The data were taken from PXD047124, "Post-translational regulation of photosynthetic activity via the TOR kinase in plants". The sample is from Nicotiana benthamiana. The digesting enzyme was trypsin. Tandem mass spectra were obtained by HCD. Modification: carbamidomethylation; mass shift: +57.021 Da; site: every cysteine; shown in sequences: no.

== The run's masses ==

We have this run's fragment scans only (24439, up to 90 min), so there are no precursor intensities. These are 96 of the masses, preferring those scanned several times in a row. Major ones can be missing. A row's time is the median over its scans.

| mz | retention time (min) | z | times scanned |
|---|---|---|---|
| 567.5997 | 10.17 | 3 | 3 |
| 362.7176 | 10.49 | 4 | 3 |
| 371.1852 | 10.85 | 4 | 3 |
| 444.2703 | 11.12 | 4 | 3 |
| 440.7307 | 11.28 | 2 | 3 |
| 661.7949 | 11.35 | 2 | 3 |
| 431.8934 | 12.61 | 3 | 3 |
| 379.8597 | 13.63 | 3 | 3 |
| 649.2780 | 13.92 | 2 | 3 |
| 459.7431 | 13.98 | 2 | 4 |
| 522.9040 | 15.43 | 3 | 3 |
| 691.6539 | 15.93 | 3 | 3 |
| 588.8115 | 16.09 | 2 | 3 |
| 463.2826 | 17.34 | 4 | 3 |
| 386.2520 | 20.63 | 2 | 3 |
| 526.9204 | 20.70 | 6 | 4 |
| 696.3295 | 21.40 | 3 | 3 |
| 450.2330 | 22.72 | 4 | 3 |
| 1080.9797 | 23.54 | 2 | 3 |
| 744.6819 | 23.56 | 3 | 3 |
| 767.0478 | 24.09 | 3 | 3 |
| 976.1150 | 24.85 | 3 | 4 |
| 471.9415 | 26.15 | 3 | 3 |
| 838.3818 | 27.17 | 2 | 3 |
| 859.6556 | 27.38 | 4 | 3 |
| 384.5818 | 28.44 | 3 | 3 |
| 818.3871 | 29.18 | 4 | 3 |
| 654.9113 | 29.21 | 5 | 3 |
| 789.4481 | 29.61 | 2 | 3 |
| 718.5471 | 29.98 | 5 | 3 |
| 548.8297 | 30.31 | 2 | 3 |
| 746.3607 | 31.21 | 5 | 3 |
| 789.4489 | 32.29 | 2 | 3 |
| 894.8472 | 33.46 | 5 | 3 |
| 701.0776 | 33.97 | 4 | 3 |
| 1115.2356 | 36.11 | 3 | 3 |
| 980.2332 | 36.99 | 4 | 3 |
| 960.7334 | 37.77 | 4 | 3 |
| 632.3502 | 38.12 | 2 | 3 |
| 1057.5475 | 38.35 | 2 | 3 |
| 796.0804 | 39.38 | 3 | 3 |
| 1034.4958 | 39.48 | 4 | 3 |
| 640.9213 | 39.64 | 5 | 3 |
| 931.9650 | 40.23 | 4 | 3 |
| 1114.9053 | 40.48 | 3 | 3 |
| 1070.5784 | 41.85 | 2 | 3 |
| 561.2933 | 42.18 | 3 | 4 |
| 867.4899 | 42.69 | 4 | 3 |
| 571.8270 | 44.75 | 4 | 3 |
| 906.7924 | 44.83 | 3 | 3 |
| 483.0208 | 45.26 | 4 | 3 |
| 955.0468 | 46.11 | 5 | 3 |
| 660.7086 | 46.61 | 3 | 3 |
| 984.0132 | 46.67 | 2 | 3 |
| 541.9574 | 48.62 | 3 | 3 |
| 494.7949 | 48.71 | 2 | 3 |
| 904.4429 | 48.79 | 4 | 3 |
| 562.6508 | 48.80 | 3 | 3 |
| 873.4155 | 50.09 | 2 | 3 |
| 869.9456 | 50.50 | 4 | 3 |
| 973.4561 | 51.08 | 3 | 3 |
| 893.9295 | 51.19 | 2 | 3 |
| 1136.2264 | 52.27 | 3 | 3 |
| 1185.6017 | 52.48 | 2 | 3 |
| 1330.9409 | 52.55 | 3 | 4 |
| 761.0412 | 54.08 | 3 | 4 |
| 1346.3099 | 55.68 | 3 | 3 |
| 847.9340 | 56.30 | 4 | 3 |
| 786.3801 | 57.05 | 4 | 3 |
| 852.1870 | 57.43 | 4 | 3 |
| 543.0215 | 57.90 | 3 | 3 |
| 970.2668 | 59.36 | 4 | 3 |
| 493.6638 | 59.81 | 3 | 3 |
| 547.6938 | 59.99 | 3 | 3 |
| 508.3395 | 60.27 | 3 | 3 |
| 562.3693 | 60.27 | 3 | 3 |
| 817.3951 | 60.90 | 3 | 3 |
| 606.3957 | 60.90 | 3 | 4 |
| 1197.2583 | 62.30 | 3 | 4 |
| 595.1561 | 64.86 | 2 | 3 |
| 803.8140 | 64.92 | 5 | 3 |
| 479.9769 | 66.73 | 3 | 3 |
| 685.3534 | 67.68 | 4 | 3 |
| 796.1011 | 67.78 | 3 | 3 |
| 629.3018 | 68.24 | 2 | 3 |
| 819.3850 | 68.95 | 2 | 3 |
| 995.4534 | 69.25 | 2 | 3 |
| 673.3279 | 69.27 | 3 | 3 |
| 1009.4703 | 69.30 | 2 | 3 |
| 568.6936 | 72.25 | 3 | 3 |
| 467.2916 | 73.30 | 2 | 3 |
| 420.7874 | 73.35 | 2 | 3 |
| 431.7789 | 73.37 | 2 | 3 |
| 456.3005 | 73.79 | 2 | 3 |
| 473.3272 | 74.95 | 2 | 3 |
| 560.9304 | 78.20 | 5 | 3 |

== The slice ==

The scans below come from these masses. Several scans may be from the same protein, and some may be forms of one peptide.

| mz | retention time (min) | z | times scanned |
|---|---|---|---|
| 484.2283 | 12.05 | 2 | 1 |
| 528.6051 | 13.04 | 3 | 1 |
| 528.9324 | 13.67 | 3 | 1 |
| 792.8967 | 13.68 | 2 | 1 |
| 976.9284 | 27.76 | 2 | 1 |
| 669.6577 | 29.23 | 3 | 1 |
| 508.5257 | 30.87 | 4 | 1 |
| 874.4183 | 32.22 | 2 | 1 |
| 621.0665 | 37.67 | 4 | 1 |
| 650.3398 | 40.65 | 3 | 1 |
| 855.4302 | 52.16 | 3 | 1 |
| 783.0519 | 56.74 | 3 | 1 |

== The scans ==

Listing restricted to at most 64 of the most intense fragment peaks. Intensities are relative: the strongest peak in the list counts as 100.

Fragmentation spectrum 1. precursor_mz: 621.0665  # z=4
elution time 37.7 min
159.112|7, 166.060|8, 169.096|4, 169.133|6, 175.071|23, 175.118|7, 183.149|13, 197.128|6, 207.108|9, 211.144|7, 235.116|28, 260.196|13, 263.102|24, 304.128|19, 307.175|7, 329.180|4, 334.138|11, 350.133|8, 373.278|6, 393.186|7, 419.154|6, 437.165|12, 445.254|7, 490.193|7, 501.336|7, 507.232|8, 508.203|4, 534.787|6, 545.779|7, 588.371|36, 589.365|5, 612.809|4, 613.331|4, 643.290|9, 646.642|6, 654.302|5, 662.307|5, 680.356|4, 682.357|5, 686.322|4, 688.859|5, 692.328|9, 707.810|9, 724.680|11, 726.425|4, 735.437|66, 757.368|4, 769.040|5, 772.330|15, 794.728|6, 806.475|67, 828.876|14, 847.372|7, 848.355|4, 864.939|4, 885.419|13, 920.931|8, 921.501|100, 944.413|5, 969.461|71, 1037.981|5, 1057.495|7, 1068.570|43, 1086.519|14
Potential peptides: {"VPLPHPALLEEMRESQFGMGSR": "high, 99%"}
From: Protein FLX-like 1 (LOC104226908, A0A1U7WJ63, Nicotiana sylvestris)
Explained peaks: 169.133 a2; 175.118 y1; 197.128 b2; 445.254 internal-PLPH; 507.232 y5; 643.290 y11^2; 646.642 y17^3; 654.302 y6; 692.328 y18^3; 707.810 y12^2; 724.680 y19^3; 772.330 y13^2; 794.728 y21^3; 828.876 y14^2; 885.419 y15^2; 920.931 y16^2; 969.461 y17^2; 1037.981 y18^2; 1086.519 y19^2

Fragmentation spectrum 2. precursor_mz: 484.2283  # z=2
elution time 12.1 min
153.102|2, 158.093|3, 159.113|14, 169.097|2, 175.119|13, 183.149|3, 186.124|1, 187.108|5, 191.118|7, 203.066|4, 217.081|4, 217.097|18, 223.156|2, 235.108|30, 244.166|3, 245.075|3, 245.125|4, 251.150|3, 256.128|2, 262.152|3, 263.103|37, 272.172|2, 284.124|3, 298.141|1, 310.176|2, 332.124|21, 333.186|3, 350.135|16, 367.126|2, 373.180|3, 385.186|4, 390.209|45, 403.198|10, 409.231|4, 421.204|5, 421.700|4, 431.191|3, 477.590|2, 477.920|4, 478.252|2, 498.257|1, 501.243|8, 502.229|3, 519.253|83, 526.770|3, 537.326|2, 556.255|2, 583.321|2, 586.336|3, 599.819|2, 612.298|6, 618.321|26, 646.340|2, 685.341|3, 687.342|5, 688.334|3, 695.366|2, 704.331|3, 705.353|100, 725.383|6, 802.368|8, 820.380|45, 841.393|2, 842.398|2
Potential peptides: {"FDSVEGASR": "high, 99%"}
From: RNA-binding protein 39 (LOC104224912, A0A1U7W8I2, Nicotiana sylvestris)
Explained peaks: 158.093 y1-NH3; 159.113 internal-SV-CO; 169.097 internal-SV-H2O; 175.119 y1; 187.108 internal-SV; 203.066 internal-DS; 235.108 a2; 245.125 y2-NH3; 262.152 y2; 263.103 b2; 332.124 b3-H2O; 333.186 y3; 350.135 b3; 373.180 y4-NH3; 390.209 y4; 431.191 b4-H2O; 501.243 y5-H2O; 502.229 y5-NH3; 519.253 y5; 618.321 y6; 687.342 y7-H2O; 705.353 y7; 802.368 y8-H2O; 820.380 y8

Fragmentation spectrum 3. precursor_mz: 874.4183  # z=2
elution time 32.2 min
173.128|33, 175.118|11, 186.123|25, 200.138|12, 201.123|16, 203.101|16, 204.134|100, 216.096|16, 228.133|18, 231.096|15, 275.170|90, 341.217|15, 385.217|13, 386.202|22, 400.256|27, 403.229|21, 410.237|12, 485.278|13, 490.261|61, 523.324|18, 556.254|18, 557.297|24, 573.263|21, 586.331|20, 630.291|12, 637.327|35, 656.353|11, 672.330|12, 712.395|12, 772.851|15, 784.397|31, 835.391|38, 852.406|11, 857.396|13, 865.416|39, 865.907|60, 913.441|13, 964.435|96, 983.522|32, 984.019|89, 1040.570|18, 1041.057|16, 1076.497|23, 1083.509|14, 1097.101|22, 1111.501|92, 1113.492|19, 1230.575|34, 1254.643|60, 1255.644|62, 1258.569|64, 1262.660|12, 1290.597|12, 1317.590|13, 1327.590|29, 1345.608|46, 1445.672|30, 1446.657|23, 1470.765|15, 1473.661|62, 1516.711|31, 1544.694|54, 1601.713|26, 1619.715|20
Potential peptides: {"ATERDVYEFFSQAGK": "high, 99%"}
From: RNA-binding protein 39 (LOC104224912, A0A1U7W8I2, Nicotiana sylvestris)
Explained peaks: 186.123 y2-H2O; 203.101 internal-TE-CO; 204.134 y2; 216.096 internal-SQ; 231.096 internal-TE; 275.170 y3; 385.217 y4-H2O; 386.202 y4-NH3; 403.229 y4; 490.261 y5; 556.254 b9^2; 573.263 b5; 637.327 y6; 672.330 b6; 772.851 b13^2; 784.397 y7; 835.391 b7; 865.416 p-H2O^2; 865.907 p-NH3^2; 913.441 y8; 964.435 b8; 1076.497 y9; 1083.509 a9; 1111.501 b9; 1230.575 a10; 1258.569 b10; 1290.597 y11; 1327.590 b11-H2O; 1345.608 b11; 1445.672 a12; 1473.661 b12; 1516.711 a13; 1544.694 b13; 1601.713 b14

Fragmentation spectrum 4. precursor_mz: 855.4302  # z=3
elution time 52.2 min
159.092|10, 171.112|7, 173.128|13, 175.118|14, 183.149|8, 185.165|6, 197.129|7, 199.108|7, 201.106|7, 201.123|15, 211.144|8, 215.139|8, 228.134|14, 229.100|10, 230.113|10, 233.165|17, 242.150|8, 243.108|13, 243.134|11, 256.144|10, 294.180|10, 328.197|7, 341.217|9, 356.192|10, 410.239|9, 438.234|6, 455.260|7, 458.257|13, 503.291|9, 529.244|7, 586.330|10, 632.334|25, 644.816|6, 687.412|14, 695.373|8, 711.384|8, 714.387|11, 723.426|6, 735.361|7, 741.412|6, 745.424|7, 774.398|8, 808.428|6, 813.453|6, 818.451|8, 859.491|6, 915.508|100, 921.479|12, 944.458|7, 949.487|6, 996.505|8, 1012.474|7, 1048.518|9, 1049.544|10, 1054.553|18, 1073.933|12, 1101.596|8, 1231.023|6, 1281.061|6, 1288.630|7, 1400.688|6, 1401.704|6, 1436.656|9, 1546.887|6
Potential peptides: {"SKGVGYIEFYDAMSVPMAIALSGR via the M+2 peak": "fairly high, 90%"}
From: RNA-binding protein 39 (LOC104224912, A0A1U7W8I2, Nicotiana sylvestris)
Explained peaks: 175.118 y1; 199.108 b2-NH3; 458.257 y9^2; 503.291 y5; 687.412 y7; 818.451 y8; 915.508 y9; 1101.596 y11; 1400.688 y14-H2O

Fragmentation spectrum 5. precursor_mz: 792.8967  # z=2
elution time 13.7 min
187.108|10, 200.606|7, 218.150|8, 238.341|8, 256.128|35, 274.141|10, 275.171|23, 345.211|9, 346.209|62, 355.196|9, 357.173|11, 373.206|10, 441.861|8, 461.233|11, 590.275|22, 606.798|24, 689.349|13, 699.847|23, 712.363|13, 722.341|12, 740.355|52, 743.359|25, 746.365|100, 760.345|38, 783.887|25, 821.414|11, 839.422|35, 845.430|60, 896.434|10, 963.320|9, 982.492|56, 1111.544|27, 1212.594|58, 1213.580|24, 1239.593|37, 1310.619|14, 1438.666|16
Potential peptides: {"VSSVTEHVGVQ(deam)DAGAK": "high, 99%"}
From: RNA-binding protein 39 (LOC104224912, A0A1U7W8I2, Nicotiana sylvestris)
Explained peaks: 187.108 b2; 218.150 y2; 256.128 b3-H2O; 274.141 b3; 275.171 y3; 345.211 a4; 346.209 y4; 355.196 b4-H2O; 373.206 b4; 461.233 y5; 590.275 y6; 606.798 y12^2; 689.349 y7; 699.847 y14^2; 712.363 a7; 722.341 b7-H2O; 740.355 b7; 743.359 y15^2; 746.365 y8; 783.887 p-H2O^2; 821.414 b8-H2O; 839.422 b8; 845.430 y9; 896.434 b9; 982.492 y10; 1111.544 y11; 1212.594 y12; 1239.593 b12; 1310.619 b13; 1438.666 b15

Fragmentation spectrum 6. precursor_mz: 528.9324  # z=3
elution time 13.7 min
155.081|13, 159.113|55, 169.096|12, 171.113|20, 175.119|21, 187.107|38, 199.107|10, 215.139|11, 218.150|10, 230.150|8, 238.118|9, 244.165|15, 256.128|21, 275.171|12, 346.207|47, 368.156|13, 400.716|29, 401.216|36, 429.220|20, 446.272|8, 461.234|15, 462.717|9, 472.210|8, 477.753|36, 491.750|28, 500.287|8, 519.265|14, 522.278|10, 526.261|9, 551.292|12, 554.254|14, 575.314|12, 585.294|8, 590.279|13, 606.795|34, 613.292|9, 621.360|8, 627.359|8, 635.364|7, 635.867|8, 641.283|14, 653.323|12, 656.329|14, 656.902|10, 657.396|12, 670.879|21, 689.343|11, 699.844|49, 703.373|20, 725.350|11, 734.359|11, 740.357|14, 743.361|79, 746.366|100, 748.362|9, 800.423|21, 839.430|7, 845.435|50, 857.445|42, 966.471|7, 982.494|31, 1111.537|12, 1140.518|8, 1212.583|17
Same neutral mass as scan 5, at another charge and at about the same time. The peaks in common include that scan's y8, y9, y10, y11, y12, y12^2, y14^2 and y15^2.
Potential peptides: {"VSSVTEHVGVQ(deam)DAGAK": "high, 99%"}
From: RNA-binding protein 39 (LOC104224912, A0A1U7W8I2, Nicotiana sylvestris)
Explained peaks: 159.113 a2; 169.096 b2-H2O; 187.107 b2; 218.150 y2; 256.128 b3-H2O; 275.171 y3; 346.207 y4; 368.156 internal-TEH; 461.234 y5; 491.750 y10^2; 590.279 y6; 606.795 y12^2; 656.329 y13^2; 689.343 y7; 699.844 y14^2; 734.359 y15-H2O^2; 740.357 b7; 743.361 y15^2; 746.366 y8; 839.430 b8; 845.435 y9; 982.494 y10; 1111.537 y11; 1212.583 y12

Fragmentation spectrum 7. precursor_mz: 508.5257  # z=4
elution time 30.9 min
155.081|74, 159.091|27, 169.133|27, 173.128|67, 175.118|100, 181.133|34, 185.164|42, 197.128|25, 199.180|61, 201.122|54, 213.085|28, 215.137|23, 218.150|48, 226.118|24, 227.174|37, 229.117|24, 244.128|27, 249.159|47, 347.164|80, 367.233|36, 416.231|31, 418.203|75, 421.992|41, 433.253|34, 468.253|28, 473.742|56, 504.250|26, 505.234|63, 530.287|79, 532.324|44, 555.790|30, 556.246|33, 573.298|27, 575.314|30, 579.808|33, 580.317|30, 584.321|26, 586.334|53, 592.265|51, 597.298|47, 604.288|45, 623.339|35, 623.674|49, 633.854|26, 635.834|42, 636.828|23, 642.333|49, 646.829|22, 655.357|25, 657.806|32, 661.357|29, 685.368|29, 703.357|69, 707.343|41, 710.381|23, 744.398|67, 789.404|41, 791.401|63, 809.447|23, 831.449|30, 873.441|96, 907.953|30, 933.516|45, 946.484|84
Potential peptides: {"YLRVPDEVIDKVQEEAK": "high, 99%"}
From: Probable U6 snRNA-associated Sm-like protein LSm4 (Q43582, Nicotiana tabacum)
Explained peaks: 201.122 y2-NH3; 218.150 y2; 249.159 a2; 416.231 y7^2; 433.253 b3; 468.253 internal-RVPD; 473.742 y8^2; 530.287 y9^2; 532.324 b4; 604.288 y5; 623.339 y16^3; 623.674 y16^3+i; 635.834 y11-NH3^2; 703.357 y6; 744.398 b6; 791.401 y14-NH3^2; 831.449 y7; 873.441 b7; 946.484 y8

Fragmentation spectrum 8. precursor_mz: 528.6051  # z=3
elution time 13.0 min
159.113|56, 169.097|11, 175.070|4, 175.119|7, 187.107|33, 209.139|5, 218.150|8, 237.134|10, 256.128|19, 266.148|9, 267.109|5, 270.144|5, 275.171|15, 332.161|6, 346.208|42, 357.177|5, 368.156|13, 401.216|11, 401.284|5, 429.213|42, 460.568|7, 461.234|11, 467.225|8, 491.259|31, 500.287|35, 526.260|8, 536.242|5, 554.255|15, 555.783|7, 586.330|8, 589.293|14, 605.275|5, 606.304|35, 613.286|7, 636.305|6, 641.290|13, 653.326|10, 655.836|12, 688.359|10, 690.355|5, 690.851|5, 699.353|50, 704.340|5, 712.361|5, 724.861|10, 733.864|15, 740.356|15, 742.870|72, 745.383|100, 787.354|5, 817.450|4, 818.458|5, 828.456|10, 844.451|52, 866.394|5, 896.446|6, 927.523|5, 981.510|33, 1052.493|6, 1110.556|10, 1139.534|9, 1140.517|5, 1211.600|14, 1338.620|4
Against scan 6, the neutral mass is about 0.98 Da lighter. Recurring here: scan 6's b2, b7, y2, y3, y4 and y5. Moved by the same mass: scan 6's y6 to 589.293, y7 to 688.359, y8 to 745.383, y9 to 844.451, y10 to 981.510.
Potential peptides: {"VSSVTEHVGVQDAGAK": "high, 99%"}
From: RNA-binding protein 39 (LOC104224912, A0A1U7W8I2, Nicotiana sylvestris)
Explained peaks: 159.113 a2; 169.097 b2-H2O; 175.070 internal-SS; 187.107 b2; 209.139 internal-HV-CO; 218.150 y2; 237.134 internal-HV; 256.128 b3-H2O; 267.109 internal-EH; 275.171 y3; 346.208 y4; 368.156 internal-TEH; 461.234 y5; 467.225 internal-VTEH; 491.259 y10^2; 555.783 y11^2; 589.293 y6; 606.304 y12^2; 655.836 y13^2; 688.359 y7; 690.355 y14-H2O^2; 690.851 y14-H2O^2+i; 699.353 y14^2; 712.361 a7; 733.864 y15-H2O^2; 740.356 b7; 742.870 y15^2; 745.383 y8; 844.451 y9; 896.446 b9; 981.510 y10; 1110.556 y11; 1211.600 y12

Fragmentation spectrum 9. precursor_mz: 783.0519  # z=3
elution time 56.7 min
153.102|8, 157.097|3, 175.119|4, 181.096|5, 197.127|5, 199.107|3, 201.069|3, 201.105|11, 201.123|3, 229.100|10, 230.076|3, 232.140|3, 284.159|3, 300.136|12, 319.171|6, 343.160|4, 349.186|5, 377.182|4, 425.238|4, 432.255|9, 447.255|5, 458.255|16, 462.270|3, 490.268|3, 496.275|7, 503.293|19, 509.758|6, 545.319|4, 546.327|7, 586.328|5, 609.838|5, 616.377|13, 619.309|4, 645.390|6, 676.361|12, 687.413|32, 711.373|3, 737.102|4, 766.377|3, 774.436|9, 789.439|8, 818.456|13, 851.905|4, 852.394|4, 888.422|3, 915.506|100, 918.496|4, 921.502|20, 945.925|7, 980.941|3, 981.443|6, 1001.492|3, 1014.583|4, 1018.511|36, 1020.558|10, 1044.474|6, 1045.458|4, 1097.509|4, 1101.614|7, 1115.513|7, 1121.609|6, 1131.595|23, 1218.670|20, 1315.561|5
Potential peptides: {"GVGYIEFYDAMSVPMAIALSGR": "high, 99%"}
From: RNA-binding protein 39 (LOC104224912, A0A1U7W8I2, Nicotiana sylvestris)
Explained peaks: 157.097 b2; 175.119 y1; 197.127 internal-VP; 201.105 internal-PM-CO; 201.123 internal-LS; 229.100 internal-PM; 232.140 y2; 284.159 internal-SVP; 300.136 internal-PMA; 319.171 y3; 349.186 a4; 377.182 b4; 432.255 y4; 458.255 y9^2; 462.270 a5; 490.268 b5; 503.293 y5; 616.377 y6; 619.309 b6; 687.413 y7; 766.377 b7; 818.456 y8; 915.506 y9; 1014.583 y10; 1044.474 b9; 1101.614 y11; 1115.513 b10; 1315.561 b12-H2O
Probably mixed in: RLFQMINDLPTVFEVVTGAAK [z=3] - 447.255 y5; 545.319 b4; 546.327 y6; 645.390 y7; 676.361 b5; 774.436 y8; 789.439 b6; 921.502 y9; 1018.511 b8; 1131.595 b9; 1218.670 y12

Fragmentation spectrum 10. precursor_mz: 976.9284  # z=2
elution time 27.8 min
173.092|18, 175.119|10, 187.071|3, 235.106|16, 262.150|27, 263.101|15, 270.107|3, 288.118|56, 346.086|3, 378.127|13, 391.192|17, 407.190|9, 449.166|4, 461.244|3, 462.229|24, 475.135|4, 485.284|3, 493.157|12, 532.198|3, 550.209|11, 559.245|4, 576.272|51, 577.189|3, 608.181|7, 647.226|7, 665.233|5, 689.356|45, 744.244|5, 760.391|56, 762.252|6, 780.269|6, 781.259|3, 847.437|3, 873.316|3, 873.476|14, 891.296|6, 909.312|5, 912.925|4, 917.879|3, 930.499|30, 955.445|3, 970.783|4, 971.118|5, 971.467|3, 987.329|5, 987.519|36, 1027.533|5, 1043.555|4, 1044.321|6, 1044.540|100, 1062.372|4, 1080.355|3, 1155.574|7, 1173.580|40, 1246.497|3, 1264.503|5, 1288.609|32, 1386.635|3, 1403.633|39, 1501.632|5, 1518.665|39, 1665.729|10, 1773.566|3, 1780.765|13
Potential peptides: {"TADFDDDEGGGLALNAQ(deam)SR": "high, 99%"}
From: RNA-binding protein 39 (LOC104224912, A0A1U7W8I2, Nicotiana sylvestris)
Explained peaks: 173.092 b2; 175.119 y1; 187.071 internal-AD; 235.106 internal-DF-CO; 262.150 y2; 263.101 internal-DF; 270.107 b3-H2O; 288.118 b3; 346.086 internal-DDD; 378.127 internal-DFD; 391.192 y3; 449.166 internal-ADFD; 462.229 y4; 493.157 internal-DFDD; 532.198 b5-H2O; 550.209 b5; 559.245 y5-NH3; 576.272 y5; 647.226 b6-H2O; 665.233 b6; 689.356 y6; 760.391 y7; 762.252 b7-H2O; 780.269 b7; 873.476 y8; 891.296 b8-H2O; 909.312 b8; 917.879 y18-NH3^2; 930.499 y9; 987.519 y10; 1044.540 y11; 1155.574 y12-H2O; 1173.580 y12; 1264.503 b13; 1288.609 y13; 1403.633 y14; 1501.632 y15-NH3; 1518.665 y15; 1665.729 y16; 1780.765 y17

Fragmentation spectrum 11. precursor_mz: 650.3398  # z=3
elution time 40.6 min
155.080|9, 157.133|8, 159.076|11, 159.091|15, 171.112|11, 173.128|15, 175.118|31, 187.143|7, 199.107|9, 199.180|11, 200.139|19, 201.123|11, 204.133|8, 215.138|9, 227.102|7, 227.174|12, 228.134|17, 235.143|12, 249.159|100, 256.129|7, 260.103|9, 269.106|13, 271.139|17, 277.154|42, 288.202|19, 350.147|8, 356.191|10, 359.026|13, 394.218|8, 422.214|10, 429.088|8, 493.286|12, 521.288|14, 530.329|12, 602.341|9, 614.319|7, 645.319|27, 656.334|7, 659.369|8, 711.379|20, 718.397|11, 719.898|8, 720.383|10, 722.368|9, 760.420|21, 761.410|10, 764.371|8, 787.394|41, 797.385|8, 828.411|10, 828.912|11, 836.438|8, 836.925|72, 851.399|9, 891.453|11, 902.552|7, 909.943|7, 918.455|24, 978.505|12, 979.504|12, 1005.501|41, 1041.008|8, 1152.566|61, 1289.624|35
Potential peptides: {"LYVGNLHFNMTELQ(deam)LR": "high, 98%"}
From: RNA-binding protein 39 (LOC104224912, A0A1U7W8I2, Nicotiana sylvestris)
Explained peaks: 175.118 y1; 200.139 internal-NL-CO; 228.134 internal-NL; 249.159 a2; 271.139 internal-VGN; 277.154 b2; 288.202 y2; 422.214 internal-GNLH; 530.329 y4; 645.319 y10^2; 659.369 y5; 760.420 y6; 787.394 y13^2; 828.411 y14-NH3^2; 828.912 y14-NH3^2+i; 836.925 y14^2; 891.453 y7; 909.943 y15-NH3^2; 918.455 y15^2; 1005.501 y8; 1152.566 y9; 1289.624 y10

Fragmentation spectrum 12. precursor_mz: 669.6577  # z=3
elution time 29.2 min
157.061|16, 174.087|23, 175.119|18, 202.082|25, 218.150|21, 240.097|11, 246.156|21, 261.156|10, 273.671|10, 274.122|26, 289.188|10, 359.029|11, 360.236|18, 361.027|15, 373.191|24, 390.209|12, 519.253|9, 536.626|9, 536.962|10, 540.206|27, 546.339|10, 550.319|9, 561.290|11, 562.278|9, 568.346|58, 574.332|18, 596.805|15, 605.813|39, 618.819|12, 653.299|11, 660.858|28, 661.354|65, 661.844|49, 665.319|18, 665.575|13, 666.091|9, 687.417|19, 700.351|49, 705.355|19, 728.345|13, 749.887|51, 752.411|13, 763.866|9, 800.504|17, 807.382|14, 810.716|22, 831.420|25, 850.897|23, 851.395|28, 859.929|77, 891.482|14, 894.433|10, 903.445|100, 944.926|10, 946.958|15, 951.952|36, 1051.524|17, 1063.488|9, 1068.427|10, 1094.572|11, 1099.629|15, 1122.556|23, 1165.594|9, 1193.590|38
Relative to scan 2, the neutral mass is about 1039.51 Da heavier. Shared peaks include that scan's y1, y4, y5 and y7.
Potential peptides: {"NSSGYVYLRFDSVEGASR": "high, 99%"}
From: RNA-binding protein 39 (LOC104224912, A0A1U7W8I2, Nicotiana sylvestris)
Explained peaks: 174.087 a2; 175.119 y1; 202.082 b2; 390.209 y4; 519.253 y5; 562.278 y10^2; 618.819 y11^2; 700.351 y12^2; 705.355 y7; 749.887 y13^2; 831.420 y14^2; 859.929 y15^2; 894.433 y16-H2O^2; 903.445 y16^2; 946.958 y17^2

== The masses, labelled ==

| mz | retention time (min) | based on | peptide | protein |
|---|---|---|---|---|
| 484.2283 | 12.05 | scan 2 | FDSVEGASR | RNA-binding protein 39 (A0A1U7W8I2) |
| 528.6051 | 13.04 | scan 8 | VSSVTEHVGVQDAGAK | RNA-binding protein 39 (A0A1U7W8I2) |
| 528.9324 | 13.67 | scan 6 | VSSVTEHVGVQ(deam)DAGAK | RNA-binding protein 39 (A0A1U7W8I2) |
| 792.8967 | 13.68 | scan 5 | VSSVTEHVGVQ(deam)DAGAK | RNA-binding protein 39 (A0A1U7W8I2) |
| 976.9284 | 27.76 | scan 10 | TADFDDDEGGGLALNAQ(deam)SR | RNA-binding protein 39 (A0A1U7W8I2) |
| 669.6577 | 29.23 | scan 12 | NSSGYVYLRFDSVEGASR | RNA-binding protein 39 (A0A1U7W8I2) |
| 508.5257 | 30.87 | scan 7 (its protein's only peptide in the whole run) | YLRVPDEVIDKVQEEAK | Probable U6 snRNA-associated Sm-like protein LSm4 (Q43582) (rests on one peptide) |
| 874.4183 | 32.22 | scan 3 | ATERDVYEFFSQAGK | RNA-binding protein 39 (A0A1U7W8I2) |
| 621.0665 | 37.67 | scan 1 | VPLPHPALLEEMRESQFGMGSR | Protein FLX-like 1 (A0A1U7WJ63) |
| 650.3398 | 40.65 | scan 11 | LYVGNLHFNMTELQ(deam)LR | RNA-binding protein 39 (A0A1U7W8I2) |
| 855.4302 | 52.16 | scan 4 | SKGVGYIEFYDAMSVPMAIALSGR via the M+2 peak | RNA-binding protein 39 (A0A1U7W8I2) |
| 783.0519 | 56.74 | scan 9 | GVGYIEFYDAMSVPMAIALSGR | RNA-binding protein 39 (A0A1U7W8I2) |

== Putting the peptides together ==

- Scans 2, 3, 4, 5, 6, 8, 9, 10, 11 and 12: 8 peptides of RNA-binding protein 39 (LOC104224912, A0A1U7W8I2, Nicotiana sylvestris). These scans cover residues 225-239, 254-277, 318-333, 389-423 and 532-549 of its 582 residues.